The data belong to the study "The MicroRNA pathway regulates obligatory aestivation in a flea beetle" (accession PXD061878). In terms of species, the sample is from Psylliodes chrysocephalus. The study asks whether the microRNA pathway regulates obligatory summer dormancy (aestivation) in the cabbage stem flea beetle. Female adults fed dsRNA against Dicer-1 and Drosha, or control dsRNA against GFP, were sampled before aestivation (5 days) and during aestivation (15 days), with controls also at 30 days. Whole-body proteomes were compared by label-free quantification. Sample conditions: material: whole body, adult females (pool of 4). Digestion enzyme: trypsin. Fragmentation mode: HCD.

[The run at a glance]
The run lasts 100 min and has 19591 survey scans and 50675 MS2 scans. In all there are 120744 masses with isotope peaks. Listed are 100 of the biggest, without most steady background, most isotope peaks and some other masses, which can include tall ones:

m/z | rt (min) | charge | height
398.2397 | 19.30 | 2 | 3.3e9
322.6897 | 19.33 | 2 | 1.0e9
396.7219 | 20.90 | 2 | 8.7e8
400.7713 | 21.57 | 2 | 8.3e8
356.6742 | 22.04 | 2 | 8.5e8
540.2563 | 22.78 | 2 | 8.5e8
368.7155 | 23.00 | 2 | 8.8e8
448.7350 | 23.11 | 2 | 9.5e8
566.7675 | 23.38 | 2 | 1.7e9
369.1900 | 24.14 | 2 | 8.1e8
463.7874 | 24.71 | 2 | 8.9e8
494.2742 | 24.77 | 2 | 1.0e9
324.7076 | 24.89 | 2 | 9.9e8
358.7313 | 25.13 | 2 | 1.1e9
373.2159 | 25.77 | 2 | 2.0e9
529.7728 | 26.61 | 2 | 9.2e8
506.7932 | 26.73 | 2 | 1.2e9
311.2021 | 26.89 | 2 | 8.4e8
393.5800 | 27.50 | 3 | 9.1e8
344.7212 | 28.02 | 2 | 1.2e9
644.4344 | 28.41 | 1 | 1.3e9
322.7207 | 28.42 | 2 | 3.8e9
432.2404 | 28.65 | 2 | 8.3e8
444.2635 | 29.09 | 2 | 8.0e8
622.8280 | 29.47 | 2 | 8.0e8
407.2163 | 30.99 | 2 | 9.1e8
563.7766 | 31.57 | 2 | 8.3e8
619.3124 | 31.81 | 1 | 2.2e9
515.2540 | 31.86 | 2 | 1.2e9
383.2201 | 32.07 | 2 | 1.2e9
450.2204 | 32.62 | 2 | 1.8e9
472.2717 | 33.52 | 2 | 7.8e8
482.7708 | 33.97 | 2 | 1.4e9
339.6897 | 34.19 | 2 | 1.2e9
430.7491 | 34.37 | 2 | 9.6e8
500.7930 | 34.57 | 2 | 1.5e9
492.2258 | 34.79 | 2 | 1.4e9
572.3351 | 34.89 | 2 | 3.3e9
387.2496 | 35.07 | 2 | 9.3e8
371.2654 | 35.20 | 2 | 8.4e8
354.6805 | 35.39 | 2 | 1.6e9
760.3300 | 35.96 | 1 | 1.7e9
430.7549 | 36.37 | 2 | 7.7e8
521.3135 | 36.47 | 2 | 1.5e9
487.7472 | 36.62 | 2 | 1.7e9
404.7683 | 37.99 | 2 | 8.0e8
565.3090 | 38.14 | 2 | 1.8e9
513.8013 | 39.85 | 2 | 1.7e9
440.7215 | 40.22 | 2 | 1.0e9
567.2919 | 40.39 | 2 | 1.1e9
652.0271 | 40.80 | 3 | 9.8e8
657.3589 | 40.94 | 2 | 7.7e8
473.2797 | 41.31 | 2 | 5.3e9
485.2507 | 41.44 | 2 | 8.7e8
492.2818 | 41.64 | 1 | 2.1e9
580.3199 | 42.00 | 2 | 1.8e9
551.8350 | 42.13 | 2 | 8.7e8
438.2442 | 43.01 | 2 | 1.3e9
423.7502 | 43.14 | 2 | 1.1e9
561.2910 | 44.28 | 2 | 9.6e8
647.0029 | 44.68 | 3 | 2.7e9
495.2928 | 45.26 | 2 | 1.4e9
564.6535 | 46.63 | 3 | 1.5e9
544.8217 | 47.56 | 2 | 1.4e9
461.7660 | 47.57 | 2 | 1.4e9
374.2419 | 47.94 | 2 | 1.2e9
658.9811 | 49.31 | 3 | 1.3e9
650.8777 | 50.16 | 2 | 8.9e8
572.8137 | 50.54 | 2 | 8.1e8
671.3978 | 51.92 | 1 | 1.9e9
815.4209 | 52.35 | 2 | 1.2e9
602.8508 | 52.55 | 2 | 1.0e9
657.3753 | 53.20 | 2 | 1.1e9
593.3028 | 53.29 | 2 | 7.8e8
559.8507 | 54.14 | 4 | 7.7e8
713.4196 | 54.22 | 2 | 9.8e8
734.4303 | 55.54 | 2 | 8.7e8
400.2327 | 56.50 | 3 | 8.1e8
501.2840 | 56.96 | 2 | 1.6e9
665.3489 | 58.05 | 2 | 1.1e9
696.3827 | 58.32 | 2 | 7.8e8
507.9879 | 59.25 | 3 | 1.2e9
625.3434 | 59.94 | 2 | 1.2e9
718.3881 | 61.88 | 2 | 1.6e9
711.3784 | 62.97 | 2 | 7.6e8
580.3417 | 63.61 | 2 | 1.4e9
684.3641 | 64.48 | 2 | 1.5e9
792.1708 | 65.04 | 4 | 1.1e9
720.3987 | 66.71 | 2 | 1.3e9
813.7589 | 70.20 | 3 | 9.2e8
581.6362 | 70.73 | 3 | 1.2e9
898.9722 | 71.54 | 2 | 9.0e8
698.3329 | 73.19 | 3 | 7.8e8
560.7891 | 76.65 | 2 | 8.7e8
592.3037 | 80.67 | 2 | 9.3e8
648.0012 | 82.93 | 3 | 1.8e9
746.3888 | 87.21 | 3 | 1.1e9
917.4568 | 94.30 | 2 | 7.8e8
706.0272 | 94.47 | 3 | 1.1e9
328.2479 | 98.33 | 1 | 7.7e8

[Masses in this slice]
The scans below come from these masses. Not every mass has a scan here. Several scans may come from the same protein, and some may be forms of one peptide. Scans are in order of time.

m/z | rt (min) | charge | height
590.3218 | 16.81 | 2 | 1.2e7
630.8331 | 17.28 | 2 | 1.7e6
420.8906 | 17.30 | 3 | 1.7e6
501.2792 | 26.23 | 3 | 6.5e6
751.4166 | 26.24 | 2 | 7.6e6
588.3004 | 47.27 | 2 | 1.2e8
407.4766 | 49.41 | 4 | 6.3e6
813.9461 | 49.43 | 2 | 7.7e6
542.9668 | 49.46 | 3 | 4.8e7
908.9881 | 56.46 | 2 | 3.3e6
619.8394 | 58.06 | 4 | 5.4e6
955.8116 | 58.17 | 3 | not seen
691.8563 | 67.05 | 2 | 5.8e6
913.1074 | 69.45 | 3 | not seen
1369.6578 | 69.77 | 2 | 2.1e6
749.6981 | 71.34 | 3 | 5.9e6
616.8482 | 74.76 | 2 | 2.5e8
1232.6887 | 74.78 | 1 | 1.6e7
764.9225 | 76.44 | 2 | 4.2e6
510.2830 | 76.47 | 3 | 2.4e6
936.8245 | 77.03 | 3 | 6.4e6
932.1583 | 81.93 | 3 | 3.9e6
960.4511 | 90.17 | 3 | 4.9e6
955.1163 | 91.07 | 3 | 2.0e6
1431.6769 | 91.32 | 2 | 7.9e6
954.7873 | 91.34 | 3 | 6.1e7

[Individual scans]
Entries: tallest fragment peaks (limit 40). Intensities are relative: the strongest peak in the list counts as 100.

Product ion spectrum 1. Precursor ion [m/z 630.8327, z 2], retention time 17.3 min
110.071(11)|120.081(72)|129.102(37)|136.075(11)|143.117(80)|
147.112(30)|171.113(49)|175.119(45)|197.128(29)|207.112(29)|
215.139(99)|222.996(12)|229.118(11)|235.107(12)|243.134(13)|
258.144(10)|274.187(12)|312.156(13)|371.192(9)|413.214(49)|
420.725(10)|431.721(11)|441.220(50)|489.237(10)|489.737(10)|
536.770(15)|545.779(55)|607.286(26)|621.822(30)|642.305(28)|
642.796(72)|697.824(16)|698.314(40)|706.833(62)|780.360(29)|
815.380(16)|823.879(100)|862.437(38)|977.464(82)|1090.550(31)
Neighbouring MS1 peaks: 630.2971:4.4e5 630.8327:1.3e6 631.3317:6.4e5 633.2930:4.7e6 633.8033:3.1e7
Peptide: GLIDGTYKHEK - 99%
From: Uncharacterized protein (PSYICH_LOCUS3426, A0A9P0G9R7)
Fragment ions:
977.464  y8+
143.117  a2+
545.779  y9++
413.214  y3+
171.113  b2+
862.437  y7+
129.102  y1-H2O+
1090.550  y9+
147.112  y1+
621.822  p-H2O++
536.770  y9-H2O++
110.071  imm. H
431.721  y7++
136.075  imm. Y
258.144  y2-H2O+
489.737  y8++ 13C
489.237  y8++

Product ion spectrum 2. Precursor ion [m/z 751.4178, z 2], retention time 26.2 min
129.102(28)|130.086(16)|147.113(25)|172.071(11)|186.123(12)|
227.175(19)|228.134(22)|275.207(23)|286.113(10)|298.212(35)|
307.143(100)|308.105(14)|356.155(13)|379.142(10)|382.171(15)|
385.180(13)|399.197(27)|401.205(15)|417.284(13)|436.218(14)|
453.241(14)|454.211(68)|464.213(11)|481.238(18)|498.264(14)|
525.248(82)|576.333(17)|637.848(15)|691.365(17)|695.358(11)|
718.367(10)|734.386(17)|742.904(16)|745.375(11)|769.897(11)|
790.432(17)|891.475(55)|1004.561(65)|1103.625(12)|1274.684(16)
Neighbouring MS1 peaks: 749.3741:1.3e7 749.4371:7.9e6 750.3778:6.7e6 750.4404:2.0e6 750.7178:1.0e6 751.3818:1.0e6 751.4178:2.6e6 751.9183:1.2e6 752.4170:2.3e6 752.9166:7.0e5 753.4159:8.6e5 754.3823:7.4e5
Peptide: LNGNVLTVDSVDKK - 99%
From: Uncharacterized protein (PSYICH_LOCUS3426, A0A9P0G9R7)
Fragment ions:
1004.561  y9+
891.475  y8+
129.102  y1-H2O+
399.197  b4+
147.113  y1+
275.207  y2+
228.134  b2+
481.238  b5-NH3+
790.432  y7+
691.365  y6+
576.333  y5+
742.904  p-NH3++
130.086  y1-NH3+
1274.684  y12+
637.848  y12++
382.171  b4-NH3+
401.205  internal VDSV
498.264  b5+
385.180  internal NGNV
1103.625  y10+
172.071  internal NG
286.113  internal NGN

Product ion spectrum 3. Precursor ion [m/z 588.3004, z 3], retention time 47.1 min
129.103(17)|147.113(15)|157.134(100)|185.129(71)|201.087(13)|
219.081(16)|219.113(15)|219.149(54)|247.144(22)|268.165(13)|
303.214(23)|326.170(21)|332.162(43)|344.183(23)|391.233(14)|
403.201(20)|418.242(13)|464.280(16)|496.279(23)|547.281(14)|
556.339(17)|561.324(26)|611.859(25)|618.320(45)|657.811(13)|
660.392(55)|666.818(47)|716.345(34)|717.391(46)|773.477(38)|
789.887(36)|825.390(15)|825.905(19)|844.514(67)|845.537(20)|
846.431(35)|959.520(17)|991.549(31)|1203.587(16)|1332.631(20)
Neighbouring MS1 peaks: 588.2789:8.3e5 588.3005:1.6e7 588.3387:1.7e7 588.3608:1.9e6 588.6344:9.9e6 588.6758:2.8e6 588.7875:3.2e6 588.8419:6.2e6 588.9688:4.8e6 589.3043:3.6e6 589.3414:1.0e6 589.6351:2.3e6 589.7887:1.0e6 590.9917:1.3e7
Peptide: DELAKDEISVGSVAGGGR with an M+3 precursor - 50%
From: histidine--tRNA ligase (PSYICH_LOCUS8868, A0A9P0CZA0), if the peptide is right
Fragment ions:
846.431  y10+
959.520  y11+
1203.587  y13+

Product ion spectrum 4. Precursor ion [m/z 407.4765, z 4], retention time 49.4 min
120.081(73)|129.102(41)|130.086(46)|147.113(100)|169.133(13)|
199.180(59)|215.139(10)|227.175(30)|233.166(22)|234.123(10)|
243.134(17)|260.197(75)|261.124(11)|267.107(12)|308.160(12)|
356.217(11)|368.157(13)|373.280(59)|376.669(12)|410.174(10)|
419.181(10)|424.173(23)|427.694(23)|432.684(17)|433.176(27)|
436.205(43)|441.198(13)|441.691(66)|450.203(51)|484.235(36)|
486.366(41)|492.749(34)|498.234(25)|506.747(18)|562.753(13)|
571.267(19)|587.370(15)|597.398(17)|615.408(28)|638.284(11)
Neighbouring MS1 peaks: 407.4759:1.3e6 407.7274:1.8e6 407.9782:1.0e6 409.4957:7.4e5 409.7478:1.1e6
Peptide: HEKNENFLELLIK - 99%
From: Uncharacterized protein (PSYICH_LOCUS3426, A0A9P0G9R7)
Fragment ions:
147.113  y1+
260.197  y2+
120.081  imm. F
441.691  b7-NH3++
373.280  y3+
199.180  internal LL-CO
450.203  b7++
130.086  y1-NH3+
486.366  y4+
129.102  y1-H2O+
227.175  internal LL
615.408  y5+
498.234  b8-NH3++
571.267  b9++
506.747  b8++
597.398  y5-H2O+
243.134  internal LE
368.157  b6-NH3++
441.198  b7-H2O++
562.753  b9-NH3++
267.107  b2+
376.669  b6++
356.217  internal LEL
638.284  b5+
215.139  internal LE-CO

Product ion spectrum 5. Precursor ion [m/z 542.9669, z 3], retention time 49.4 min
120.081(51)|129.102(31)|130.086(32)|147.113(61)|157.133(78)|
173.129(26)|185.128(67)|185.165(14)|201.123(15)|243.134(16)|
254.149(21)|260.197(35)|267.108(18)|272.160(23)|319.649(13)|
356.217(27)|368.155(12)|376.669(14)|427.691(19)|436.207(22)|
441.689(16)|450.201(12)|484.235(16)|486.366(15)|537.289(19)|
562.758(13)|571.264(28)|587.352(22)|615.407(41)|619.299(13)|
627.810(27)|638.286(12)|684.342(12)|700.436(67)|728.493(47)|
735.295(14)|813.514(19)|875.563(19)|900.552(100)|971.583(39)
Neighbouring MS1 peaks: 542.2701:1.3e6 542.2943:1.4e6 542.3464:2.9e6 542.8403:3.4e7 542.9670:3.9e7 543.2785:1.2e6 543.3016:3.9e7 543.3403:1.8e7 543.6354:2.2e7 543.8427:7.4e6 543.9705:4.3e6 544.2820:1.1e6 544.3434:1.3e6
The same neutral mass as scan 4, in a different charge state and at about the same time. Shared peaks include scan 4's b5+, b6++, b7++, b9++, y1+, y2+, y4+ and y5+.
Peptide: HEKNENFLELLIK - 99%
From: Uncharacterized protein (PSYICH_LOCUS3426, A0A9P0G9R7)
Fragment ions:
147.113  y1+
120.081  imm. F
728.493  y6+
615.407  y5+
971.583  y8-H2O+
260.197  y2+
130.086  y1-NH3+
129.102  y1-H2O+
571.264  b9++
356.217  internal LEL
627.810  b10++
875.563  y7+
537.289  p-NH3+++
267.108  b2+
243.134  internal LE
441.689  b7-NH3++
486.366  y4+
376.669  b6++
735.295  b6-NH3+
562.758  b9-NH3++
319.649  b5++
619.299  b10-NH3++
638.286  b5+
450.201  b7++
368.155  b6-NH3++
684.342  b11++
Further peaks fit a co-eluting peptide: IASILNNLVK, 2+, precursor 542.84. Ions: b2+ 185.128, b3+ 272.160, y5+ 587.352, y6+ 700.436, y7+ 813.514, y8+ 900.552

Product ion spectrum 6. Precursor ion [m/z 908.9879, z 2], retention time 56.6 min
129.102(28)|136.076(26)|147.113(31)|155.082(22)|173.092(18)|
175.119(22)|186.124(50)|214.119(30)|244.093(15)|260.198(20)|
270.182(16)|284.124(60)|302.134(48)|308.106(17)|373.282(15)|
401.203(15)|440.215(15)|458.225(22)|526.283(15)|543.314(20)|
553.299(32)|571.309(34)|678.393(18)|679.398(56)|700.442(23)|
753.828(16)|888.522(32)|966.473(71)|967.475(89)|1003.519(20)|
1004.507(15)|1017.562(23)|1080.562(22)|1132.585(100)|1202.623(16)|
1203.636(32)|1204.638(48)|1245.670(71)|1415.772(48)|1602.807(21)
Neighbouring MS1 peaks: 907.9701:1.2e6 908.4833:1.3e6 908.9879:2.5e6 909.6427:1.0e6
Peptide: ATEVGLIDESTGGNVLLK with an M+1 precursor - 99%
From: nucleoside diphosphate phosphatase (PSYICH_LOCUS5833, A0A9P0CRR2)
Fragment ions:
1132.585  y11+
1245.670  y12+
284.124  b3-H2O+
186.124  internal NV-CO
302.134  b3+
1415.772  y14+
571.309  b6+
553.299  b6-H2O+
888.522  y9+
147.113  y1+
214.119  internal NV
129.102  y1-H2O+
1017.562  y10+
700.442  y7+
155.082  b2-H2O+
458.225  b5+
543.314  a6+
260.198  y2+
173.092  b2+
270.182  internal VGL
440.215  b5-H2O+
373.282  y3+
401.203  b4+

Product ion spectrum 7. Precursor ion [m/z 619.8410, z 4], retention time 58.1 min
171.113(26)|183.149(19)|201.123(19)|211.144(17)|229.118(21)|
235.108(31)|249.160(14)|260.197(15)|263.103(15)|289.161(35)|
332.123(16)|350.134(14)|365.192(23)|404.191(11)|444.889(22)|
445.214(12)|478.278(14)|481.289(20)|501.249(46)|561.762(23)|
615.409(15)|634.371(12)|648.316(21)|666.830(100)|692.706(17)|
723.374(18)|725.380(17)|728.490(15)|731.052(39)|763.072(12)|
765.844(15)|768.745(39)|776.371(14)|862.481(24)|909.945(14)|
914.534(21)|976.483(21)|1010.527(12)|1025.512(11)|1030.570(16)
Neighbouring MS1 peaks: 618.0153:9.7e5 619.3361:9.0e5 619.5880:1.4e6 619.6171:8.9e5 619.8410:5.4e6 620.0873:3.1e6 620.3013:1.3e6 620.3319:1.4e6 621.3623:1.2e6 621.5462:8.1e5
Peptide: GLIDGTYKHEKNENFLELLIK with an M+2 precursor - 85%
From: Uncharacterized protein (PSYICH_LOCUS3426, A0A9P0G9R7)
Fragment ions:
731.052  y18+++
768.745  y19+++
171.113  b2+
692.706  y17+++
728.490  y6+
260.197  y2+
615.409  y5+

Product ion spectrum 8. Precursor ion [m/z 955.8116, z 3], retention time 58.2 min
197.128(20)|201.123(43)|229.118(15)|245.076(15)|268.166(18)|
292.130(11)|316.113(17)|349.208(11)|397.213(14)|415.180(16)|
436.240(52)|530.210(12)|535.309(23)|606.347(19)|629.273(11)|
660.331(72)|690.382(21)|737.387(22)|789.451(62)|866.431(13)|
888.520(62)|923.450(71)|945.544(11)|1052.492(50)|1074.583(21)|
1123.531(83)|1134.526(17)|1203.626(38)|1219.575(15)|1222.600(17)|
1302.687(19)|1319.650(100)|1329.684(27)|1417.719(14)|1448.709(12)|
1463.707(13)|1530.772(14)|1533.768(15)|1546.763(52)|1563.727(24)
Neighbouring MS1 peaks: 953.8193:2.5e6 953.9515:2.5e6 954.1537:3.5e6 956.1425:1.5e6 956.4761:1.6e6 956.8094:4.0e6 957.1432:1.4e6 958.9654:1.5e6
Peptide: KFEATLVVGEEVDEPVAEGEMAVSTTK - 99%
From: Uncharacterized protein (PSYICH_LOCUS3426, A0A9P0G9R7)
Fragment ions:
1319.650  y13+
1123.531  y11+
660.331  y13++
923.450  y9+
789.451  b7+
888.520  b8+
436.240  y4+
1546.763  b14+
1052.492  y10+
201.123  internal EV-CO
1203.626  b11+
1563.727  y15+
535.309  y5+
737.387  y7+
690.382  b6+
1074.583  b10+
197.128  internal PV
606.347  y6+
1302.687  b12+
268.166  internal PVA
316.113  internal GEE
1222.600  y12+
415.180  internal VGEE
229.118  internal EV
245.076  internal DE
1417.719  b13+
866.431  y8+
945.544  b9+
349.208  y3+

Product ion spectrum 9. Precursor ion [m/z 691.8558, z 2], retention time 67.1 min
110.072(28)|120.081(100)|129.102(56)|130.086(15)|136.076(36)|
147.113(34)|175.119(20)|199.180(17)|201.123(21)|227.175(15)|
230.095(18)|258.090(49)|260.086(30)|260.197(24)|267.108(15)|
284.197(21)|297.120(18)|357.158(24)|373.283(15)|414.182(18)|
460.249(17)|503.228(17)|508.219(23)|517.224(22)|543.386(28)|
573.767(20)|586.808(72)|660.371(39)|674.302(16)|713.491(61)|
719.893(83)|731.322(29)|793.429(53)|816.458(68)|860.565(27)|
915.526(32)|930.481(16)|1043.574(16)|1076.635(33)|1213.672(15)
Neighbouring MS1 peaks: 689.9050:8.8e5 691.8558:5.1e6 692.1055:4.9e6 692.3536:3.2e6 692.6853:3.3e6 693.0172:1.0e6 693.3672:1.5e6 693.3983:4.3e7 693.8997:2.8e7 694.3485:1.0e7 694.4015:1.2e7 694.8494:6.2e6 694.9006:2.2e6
Peptide: (-17.03)-QVPC(+57.02)VGVSIGVER - 99%
From: histidine--tRNA ligase (PSYICH_LOCUS8868, A0A9P0CZA0)
Fragment ions:
586.808  y11++
816.458  y8+
660.371  y6+
915.526  y9+
175.119  y1+
460.249  y4+

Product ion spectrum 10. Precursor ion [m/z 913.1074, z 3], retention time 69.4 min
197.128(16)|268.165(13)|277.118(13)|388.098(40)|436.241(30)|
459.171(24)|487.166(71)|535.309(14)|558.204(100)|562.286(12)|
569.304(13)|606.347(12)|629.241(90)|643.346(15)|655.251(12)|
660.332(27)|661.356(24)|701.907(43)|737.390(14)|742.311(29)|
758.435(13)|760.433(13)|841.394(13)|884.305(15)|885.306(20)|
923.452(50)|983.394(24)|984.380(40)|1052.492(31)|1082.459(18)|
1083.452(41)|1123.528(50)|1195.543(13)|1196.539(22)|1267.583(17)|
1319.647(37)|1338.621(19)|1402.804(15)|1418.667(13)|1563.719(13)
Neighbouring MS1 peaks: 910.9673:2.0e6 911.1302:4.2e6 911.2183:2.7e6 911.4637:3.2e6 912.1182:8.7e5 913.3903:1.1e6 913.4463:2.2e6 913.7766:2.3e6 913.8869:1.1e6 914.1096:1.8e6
Compared with scan 8, the neutral mass is about 128.11 Da lighter. Shared peaks include that scan's y6+, y7+, y9+, y10+, y11+, y13+, y13++ and y15+. Shifted by that mass: that scan's b14+ to 1418.667 (b13+ here).
Peptide: FEATLVVGEEVDEPVAEGEMAVSTTK - 99%
From: Uncharacterized protein (PSYICH_LOCUS3426, A0A9P0G9R7)
Fragment ions:
923.452  y9+
1123.528  y11+
1319.647  y13+
1052.492  y10+
436.241  y4+
660.332  y13++
661.356  b6+
643.346  b6-H2O+
535.309  y5+
737.390  y7+
1418.667  b13+
268.165  internal PVA
277.118  b2+
760.433  b7+
1563.719  y15+
562.286  b5+
606.347  y6+

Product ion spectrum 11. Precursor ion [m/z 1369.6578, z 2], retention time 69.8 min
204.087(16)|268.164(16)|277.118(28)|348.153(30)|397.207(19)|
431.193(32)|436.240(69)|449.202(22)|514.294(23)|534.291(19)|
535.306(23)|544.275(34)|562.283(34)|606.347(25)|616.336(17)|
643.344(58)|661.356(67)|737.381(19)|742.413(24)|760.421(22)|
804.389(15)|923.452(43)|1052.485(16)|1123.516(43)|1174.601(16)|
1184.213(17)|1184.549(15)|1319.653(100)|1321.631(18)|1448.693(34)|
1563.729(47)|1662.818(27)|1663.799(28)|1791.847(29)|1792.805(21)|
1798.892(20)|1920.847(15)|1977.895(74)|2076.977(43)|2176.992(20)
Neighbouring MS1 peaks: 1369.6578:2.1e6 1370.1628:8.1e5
Peptide: FEATLVVGEEVDEPVAEGEMAVSTTK with an M+1 precursor - 99%
From: Uncharacterized protein (PSYICH_LOCUS3426, A0A9P0G9R7)
Fragment ions:
1319.653  y13+
1977.895  y19+
436.240  y4+
661.356  b6+
643.344  b6-H2O+
1563.729  y15+
923.452  y9+
2076.977  y20+
1123.516  y11+
1448.693  y14+
544.275  b5-H2O+
562.283  b5+
431.193  b4-H2O+
348.153  b3+
1791.847  y17+
277.118  b2+
1662.818  y16+
606.347  y6+
742.413  b7-H2O+
535.306  y5+
760.421  b7+
449.202  b4+
397.207  internal EPVA
737.381  y7+
534.291  a5+
1174.601  b11+
268.164  internal PVA
1052.485  y10+
1920.847  y18+

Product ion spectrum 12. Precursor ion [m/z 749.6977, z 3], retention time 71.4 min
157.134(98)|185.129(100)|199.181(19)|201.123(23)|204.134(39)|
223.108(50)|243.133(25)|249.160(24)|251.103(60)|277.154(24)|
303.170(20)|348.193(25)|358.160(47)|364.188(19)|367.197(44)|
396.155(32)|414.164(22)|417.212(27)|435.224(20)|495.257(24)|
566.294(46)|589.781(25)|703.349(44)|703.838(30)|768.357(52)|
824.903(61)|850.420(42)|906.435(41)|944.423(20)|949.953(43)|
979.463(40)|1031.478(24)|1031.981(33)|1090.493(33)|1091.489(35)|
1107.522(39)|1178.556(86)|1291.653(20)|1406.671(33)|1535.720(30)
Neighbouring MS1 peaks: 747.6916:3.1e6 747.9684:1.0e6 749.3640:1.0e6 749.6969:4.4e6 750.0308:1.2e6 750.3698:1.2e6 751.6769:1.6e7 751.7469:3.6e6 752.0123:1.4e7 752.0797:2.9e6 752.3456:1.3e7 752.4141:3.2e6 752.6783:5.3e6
Peptide: LAYSYLEDIAQEFHAQYGK with an M+1 precursor - 99%
From: Vesicle-trafficking protein SEC22b-B (PSYICH_LOCUS7579, A0A9P0CW58)
Fragment ions:
185.129  b2+
157.134  a2+
1178.556  y10+
824.903  y14++
251.103  internal YS
768.357  y13++
223.108  internal YS-CO
358.160  internal LED
566.294  y5+
703.349  y6+
367.197  y3+
949.953  y16++
850.420  y7+
906.435  y15++
979.463  y8+
204.134  y2+
1107.522  y9+
1091.489  y9-NH3+ 13C
1406.671  y12+
1090.493  y9-NH3+
1031.981  y17++ 13C
396.155  internal YSY-H2O
703.838  y12++
1535.720  y13+
417.212  b4-H2O+
589.781  y10++
243.133  internal LE
348.193  b3+
249.160  internal YL-CO
495.257  y4+
277.154  internal YL
1031.478  y17++
414.164  internal YSY
435.224  b4+
1291.653  y11+
364.188  internal SYL

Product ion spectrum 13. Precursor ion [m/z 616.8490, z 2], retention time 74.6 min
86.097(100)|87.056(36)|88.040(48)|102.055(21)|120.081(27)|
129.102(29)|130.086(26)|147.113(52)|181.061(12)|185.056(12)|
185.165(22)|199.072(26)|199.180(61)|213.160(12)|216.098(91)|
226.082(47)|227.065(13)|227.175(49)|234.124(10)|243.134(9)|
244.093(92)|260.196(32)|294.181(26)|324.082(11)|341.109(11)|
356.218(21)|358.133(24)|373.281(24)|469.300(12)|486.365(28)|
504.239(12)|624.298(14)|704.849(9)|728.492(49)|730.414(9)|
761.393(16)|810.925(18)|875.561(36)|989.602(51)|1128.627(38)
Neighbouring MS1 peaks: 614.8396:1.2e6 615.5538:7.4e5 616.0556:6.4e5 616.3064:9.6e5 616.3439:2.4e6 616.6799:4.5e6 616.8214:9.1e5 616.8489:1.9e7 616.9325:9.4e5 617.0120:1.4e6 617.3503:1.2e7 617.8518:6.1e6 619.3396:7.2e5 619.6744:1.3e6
Against scan 4, the neutral mass is about 394.19 Da lighter. Recurring here: that scan's y1+, y2+, y3+ and y4+. Moved by the same mass: scan 4's b5+ to 244.093 (b2+ here).
Peptide: NENFLELLIK - 99%
From: Uncharacterized protein (PSYICH_LOCUS3426, A0A9P0G9R7)
Fragment ions:
86.097  imm. L/I
244.093  b2+
216.098  a2+
199.180  internal LL-CO
147.113  y1+
989.602  y8+
227.175  internal LL
728.492  y6+
226.082  b2-H2O+
87.056  a1+
875.561  y7+
260.196  y2+
129.102  y1-H2O+
486.365  y4+
120.081  imm. F
130.086  y1-NH3+
358.133  b3+
373.281  y3+
102.055  imm. E
356.218  internal LEL
227.065  b2-NH3+
469.300  internal LELL
341.109  b3-NH3+
243.134  internal LE

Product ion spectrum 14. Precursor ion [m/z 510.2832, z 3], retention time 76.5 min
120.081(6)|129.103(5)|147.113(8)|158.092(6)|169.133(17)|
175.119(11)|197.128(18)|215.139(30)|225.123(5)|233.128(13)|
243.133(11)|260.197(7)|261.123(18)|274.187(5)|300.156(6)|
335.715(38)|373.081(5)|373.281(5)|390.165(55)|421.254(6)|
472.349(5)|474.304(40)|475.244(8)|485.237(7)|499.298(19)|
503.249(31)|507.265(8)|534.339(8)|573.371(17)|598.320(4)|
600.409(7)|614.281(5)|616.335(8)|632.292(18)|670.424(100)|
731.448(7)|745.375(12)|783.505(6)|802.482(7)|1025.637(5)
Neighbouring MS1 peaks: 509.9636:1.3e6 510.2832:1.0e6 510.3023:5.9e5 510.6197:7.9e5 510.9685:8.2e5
Peptide: NALEGLEAMQVLLK - 90%
From: histidine--tRNA ligase (PSYICH_LOCUS8868, A0A9P0CZA0)
Fragment ions:
147.113  y1+
731.448  y6+
600.409  y5+
260.197  y2+
485.237  b5+
802.482  y7+
158.092  a2+
472.349  y4+
373.281  y3+
129.103  y1-H2O+
598.320  b6+
Further peaks fit a co-eluting peptide: EIPYEIIPVSLVR, 3+, precursor 509.96. Ions: y1+ 175.119, b2+ 243.133, y2+ 274.187, y4+ 474.304, b4+ 503.249, y5+ 573.371, b5+ 632.292, y6+ 670.424, b6+ 745.375, y7+ 783.505, y9+ 1025.637

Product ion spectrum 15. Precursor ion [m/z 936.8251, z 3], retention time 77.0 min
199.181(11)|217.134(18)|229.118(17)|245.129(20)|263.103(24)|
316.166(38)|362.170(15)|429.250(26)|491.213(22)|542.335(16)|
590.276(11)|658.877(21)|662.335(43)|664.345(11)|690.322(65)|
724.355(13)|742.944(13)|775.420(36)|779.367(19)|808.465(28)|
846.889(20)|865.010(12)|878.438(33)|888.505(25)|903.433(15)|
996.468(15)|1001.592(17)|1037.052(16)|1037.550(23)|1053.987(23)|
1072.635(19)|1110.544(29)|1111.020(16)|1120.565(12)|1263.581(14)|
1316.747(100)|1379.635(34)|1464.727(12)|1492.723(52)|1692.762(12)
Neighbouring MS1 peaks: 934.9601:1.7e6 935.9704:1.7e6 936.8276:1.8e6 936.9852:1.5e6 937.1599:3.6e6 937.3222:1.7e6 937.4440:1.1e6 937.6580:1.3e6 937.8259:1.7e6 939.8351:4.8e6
Peptide: LLAQLQHC(+57.02)EDNGIPFALILGESEIK - 90%
From: histidine--tRNA ligase (PSYICH_LOCUS8868, A0A9P0CZA0)
Fragment ions:
1316.747  y12+
690.322  b12++
1492.723  b13+
662.335  y6+
316.166  internal PFA
775.420  y7+
1379.635  b12+
429.250  internal IPFA
888.505  y8+
658.877  y12++
245.129  internal PF
1072.635  y10+
217.134  internal PF-CO
1001.592  y9+
542.335  internal PFALI
1464.727  a13+
199.181  a2+

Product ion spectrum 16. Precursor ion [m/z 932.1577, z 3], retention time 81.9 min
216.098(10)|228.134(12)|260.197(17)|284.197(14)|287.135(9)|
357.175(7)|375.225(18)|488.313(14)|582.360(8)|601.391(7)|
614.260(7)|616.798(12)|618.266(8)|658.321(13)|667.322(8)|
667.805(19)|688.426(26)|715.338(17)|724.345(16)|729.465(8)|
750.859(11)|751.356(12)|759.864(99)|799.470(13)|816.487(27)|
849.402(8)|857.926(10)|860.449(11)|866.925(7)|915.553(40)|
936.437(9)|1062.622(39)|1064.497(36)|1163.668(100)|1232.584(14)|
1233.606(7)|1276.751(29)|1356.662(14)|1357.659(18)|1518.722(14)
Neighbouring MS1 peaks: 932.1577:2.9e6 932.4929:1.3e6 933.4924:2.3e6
Peptide: ALVQEEEHQPATNAITFVQSLLDLK - 99%
From: Cullin family profile domain-containing protein (PSYICH_LOCUS5589, A0A9P0CU07)
Fragment ions:
1163.668  y10+
759.864  b14++
915.553  y8+
1062.622  y9+
1064.497  b9+
1276.751  y11+
816.487  y7+
688.426  y6+
375.225  y3+
260.197  y2+
715.338  b13-H2O++
724.345  b13++
1232.584  b11+
284.197  b3+
1518.722  b14+
488.313  y4+
658.321  b12-H2O++
616.798  b11++
228.134  internal VQ
751.356  b14-NH3++
750.859  b14-H2O++
216.098  internal TN
857.926  b16-H2O++
287.135  internal ATN
936.437  b8+
667.322  b12++
601.391  y5+
357.175  internal VQE
866.925  b16++

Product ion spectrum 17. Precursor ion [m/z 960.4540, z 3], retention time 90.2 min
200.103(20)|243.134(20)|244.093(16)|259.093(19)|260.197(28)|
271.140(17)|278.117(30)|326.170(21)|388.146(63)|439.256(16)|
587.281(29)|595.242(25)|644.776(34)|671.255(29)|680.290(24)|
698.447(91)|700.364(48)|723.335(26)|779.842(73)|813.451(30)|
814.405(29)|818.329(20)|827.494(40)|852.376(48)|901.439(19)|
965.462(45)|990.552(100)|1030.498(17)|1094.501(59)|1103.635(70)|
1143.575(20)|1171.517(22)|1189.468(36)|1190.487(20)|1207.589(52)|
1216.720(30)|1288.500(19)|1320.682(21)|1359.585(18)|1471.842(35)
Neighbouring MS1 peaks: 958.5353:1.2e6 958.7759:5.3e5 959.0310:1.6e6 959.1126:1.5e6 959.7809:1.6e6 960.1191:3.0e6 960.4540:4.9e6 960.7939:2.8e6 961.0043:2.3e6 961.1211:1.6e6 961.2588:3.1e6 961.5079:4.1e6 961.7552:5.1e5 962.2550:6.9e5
Peptide: SGGADPDAFENQVAQALLELEM(+15.99)NSDLK with an M+1 precursor - 90%
From: 40S ribosomal protein S7 (PSYICH_LOCUS10827, A0A9P0D264)
Fragment ions:
388.146  b5+
1094.501  y9+
1207.589  y10+
852.376  y7+
965.462  y8+
1189.468  b12+
671.255  b8+
260.197  y2+
723.335  y6+
1320.682  y11+
818.329  b9+
1359.585  b14+
1030.498  y9-CH4SO+
271.140  internal AQA
244.093  internal GAD

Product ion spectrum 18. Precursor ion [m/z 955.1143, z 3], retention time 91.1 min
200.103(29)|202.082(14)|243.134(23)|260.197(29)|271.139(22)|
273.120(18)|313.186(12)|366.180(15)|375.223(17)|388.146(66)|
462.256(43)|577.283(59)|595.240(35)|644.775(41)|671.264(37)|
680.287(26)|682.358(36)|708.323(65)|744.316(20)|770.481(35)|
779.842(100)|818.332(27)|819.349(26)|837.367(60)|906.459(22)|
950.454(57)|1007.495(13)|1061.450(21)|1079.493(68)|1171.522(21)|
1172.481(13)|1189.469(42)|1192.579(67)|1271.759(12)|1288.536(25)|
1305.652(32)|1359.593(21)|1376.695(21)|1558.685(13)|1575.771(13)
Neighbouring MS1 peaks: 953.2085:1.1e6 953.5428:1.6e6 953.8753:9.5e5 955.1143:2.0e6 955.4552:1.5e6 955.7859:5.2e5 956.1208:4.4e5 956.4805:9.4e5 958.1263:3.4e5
Peptide: SGGADPDAFENQVAQALLELEMN(+0.98)SDLK - 99%
From: 40S ribosomal protein S7 (PSYICH_LOCUS10827, A0A9P0D264)
Fragment ions:
1079.493  y9+
1192.579  y10+
388.146  b5+
708.323  y6+
837.367  y7+
577.283  y5+
950.454  y8+
462.256  y4+
1189.469  b12+
671.264  b8+
1305.652  y11+
200.103  internal AQ
260.197  y2+
818.332  b9+
819.349  y7-H2O+
1288.536  b13+
243.134  internal LE
271.139  internal AQA
1359.593  b14+
1376.695  y12+
273.120  b4+
375.223  y3+
202.082  b3+
1558.685  b16+
313.186  internal QAL

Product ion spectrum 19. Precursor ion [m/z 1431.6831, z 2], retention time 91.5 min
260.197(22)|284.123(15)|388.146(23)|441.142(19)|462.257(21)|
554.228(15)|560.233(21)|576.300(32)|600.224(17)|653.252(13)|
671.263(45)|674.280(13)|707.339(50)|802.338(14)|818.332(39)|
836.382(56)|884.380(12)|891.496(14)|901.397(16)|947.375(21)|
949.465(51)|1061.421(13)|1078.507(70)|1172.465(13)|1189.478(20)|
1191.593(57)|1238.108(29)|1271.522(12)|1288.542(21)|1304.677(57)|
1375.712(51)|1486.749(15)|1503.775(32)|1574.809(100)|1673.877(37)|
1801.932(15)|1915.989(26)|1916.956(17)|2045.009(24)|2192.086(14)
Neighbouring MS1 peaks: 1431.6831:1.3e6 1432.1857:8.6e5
Against scan 18, this peptide measures about 0.97 Da lighter. Recurring here: that scan's b5+, b8+, b9+, b12+, b13+, y2+ and y4+. Moved by the same mass: that scan's y5+ to 576.300, y6+ to 707.339, y7+ to 836.382, y8+ to 949.465, y9+ to 1078.507.
Peptide: SGGADPDAFENQVAQALLELEMNSDLK - 99%
From: 40S ribosomal protein S7 (PSYICH_LOCUS10827, A0A9P0D264)
Fragment ions:
1574.809  y14+
1078.507  y9+
1304.677  y11+
1191.593  y10+
836.382  y7+
949.465  y8+
1375.712  y12+
707.339  y6+
671.263  b8+
818.332  b9+
1673.877  y15+
576.300  y5+
1503.775  y13+
1238.108  y22++
1915.989  y17+
2045.009  y18+
388.146  b5+
260.197  y2+
560.233  internal PDAFE
1288.542  b13+
462.257  y4+
947.375  b10+
1189.478  b12+
600.224  b7+
1486.749  y13-NH3+
284.123  internal ADP
1801.932  y16+
2192.086  y19+
653.252  b8-H2O+
1061.421  b11+
674.280  internal PDAFEN
1271.522  b13-NH3+

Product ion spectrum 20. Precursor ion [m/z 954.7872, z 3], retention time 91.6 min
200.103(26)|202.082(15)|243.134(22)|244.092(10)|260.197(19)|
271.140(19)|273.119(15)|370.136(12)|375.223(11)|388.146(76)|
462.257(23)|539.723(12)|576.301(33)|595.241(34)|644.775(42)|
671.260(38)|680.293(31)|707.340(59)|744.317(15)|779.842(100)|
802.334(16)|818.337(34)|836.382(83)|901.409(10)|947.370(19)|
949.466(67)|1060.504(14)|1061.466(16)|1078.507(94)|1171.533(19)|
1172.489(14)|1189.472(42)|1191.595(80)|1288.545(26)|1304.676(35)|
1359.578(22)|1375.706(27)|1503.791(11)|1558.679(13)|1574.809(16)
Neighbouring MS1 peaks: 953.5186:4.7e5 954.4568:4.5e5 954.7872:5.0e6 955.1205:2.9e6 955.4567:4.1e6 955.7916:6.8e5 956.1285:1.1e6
The same neutral mass as scan 19, at another charge and at about the same time. The peaks in common include that scan's y6+, y7+, y8+, y9+, y10+, y11+, y12+ and y14+.
Peptide: SGGADPDAFENQVAQALLELEMNSDLK - 99%
From: 40S ribosomal protein S7 (PSYICH_LOCUS10827, A0A9P0D264)
Fragment ions:
1078.507  y9+
836.382  y7+
1191.595  y10+
388.146  b5+
949.466  y8+
707.340  y6+
1189.472  b12+
671.260  b8+
1304.676  y11+
818.337  b9+
576.301  y5+
1375.706  y12+
200.103  internal AQ
1288.545  b13+
462.257  y4+
243.134  internal LE
1359.578  b14+
947.370  b10+
260.197  y2+
271.140  internal AQA
1574.809  y14+
273.119  b4+
202.082  b3+
1060.504  y9-H2O+
1558.679  b16+
370.136  b5-H2O+
375.223  y3+
244.092  internal EN

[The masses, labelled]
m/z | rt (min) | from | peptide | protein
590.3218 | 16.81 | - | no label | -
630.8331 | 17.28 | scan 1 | GLIDGTYKHEK | Uncharacterized protein (A0A9P0G9R7)
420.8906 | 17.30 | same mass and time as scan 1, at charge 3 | GLIDGTYKHEK | Uncharacterized protein (A0A9P0G9R7)
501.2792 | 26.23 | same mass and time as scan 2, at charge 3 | LNGNVLTVDSVDKK | Uncharacterized protein (A0A9P0G9R7)
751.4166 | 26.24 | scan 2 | LNGNVLTVDSVDKK | Uncharacterized protein (A0A9P0G9R7)
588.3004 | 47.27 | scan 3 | DELAKDEISVGSVAGGGR with an M+3 precursor (only a guess) | histidine--tRNA ligase (A0A9P0CZA0), if the peptide is right
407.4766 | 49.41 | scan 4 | HEKNENFLELLIK | Uncharacterized protein (A0A9P0G9R7)
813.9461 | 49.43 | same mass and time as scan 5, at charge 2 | HEKNENFLELLIK | Uncharacterized protein (A0A9P0G9R7)
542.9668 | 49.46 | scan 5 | HEKNENFLELLIK | Uncharacterized protein (A0A9P0G9R7)
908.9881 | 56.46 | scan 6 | ATEVGLIDESTGGNVLLK with an M+1 precursor | nucleoside diphosphate phosphatase (A0A9P0CRR2)
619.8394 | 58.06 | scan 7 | GLIDGTYKHEKNENFLELLIK with an M+2 precursor | Uncharacterized protein (A0A9P0G9R7)
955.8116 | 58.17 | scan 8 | KFEATLVVGEEVDEPVAEGEMAVSTTK | Uncharacterized protein (A0A9P0G9R7)
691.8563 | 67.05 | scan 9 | (-17.03)-QVPC(+57.02)VGVSIGVER | histidine--tRNA ligase (A0A9P0CZA0)
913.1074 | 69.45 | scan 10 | FEATLVVGEEVDEPVAEGEMAVSTTK | Uncharacterized protein (A0A9P0G9R7)
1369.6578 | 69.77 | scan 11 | FEATLVVGEEVDEPVAEGEMAVSTTK with an M+1 precursor | Uncharacterized protein (A0A9P0G9R7)
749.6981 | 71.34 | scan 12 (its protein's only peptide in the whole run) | LAYSYLEDIAQEFHAQYGK with an M+1 precursor | Vesicle-trafficking protein SEC22b-B (A0A9P0CW58) (rests on one peptide)
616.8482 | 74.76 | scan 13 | NENFLELLIK | Uncharacterized protein (A0A9P0G9R7)
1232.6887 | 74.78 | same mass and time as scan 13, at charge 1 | NENFLELLIK | Uncharacterized protein (A0A9P0G9R7)
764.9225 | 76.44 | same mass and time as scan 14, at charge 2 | NALEGLEAMQVLLK | histidine--tRNA ligase (A0A9P0CZA0)
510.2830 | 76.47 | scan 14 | NALEGLEAMQVLLK | histidine--tRNA ligase (A0A9P0CZA0)
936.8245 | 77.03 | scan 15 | LLAQLQHC(+57.02)EDNGIPFALILGESEIK | histidine--tRNA ligase (A0A9P0CZA0)
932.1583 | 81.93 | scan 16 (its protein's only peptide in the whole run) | ALVQEEEHQPATNAITFVQSLLDLK | Cullin family profile domain-containing protein (A0A9P0CU07) (rests on one peptide)
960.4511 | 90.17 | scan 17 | SGGADPDAFENQVAQALLELEM(+15.99)NSDLK with an M+1 precursor | 40S ribosomal protein S7 (A0A9P0D264)
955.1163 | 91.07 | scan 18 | SGGADPDAFENQVAQALLELEMN(+0.98)SDLK | 40S ribosomal protein S7 (A0A9P0D264)
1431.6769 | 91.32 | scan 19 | SGGADPDAFENQVAQALLELEMNSDLK | 40S ribosomal protein S7 (A0A9P0D264)
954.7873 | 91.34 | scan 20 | SGGADPDAFENQVAQALLELEMNSDLK | 40S ribosomal protein S7 (A0A9P0D264)

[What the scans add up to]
- Scans 1, 2, 4, 5, 7, 8, 10, 11 and 13: 7 peptides of Uncharacterized protein (PSYICH_LOCUS3426, A0A9P0G9R7). These scans cover residues 2-22 and 58-98 of its 133 residues.
- Scans 9, 14 and 15: 3 peptides of histidine--tRNA ligase (PSYICH_LOCUS8868, A0A9P0CZA0). These scans cover residues 326-339, 406-418 and 478-502 of its 541 residues. Scan 3 may belong here too.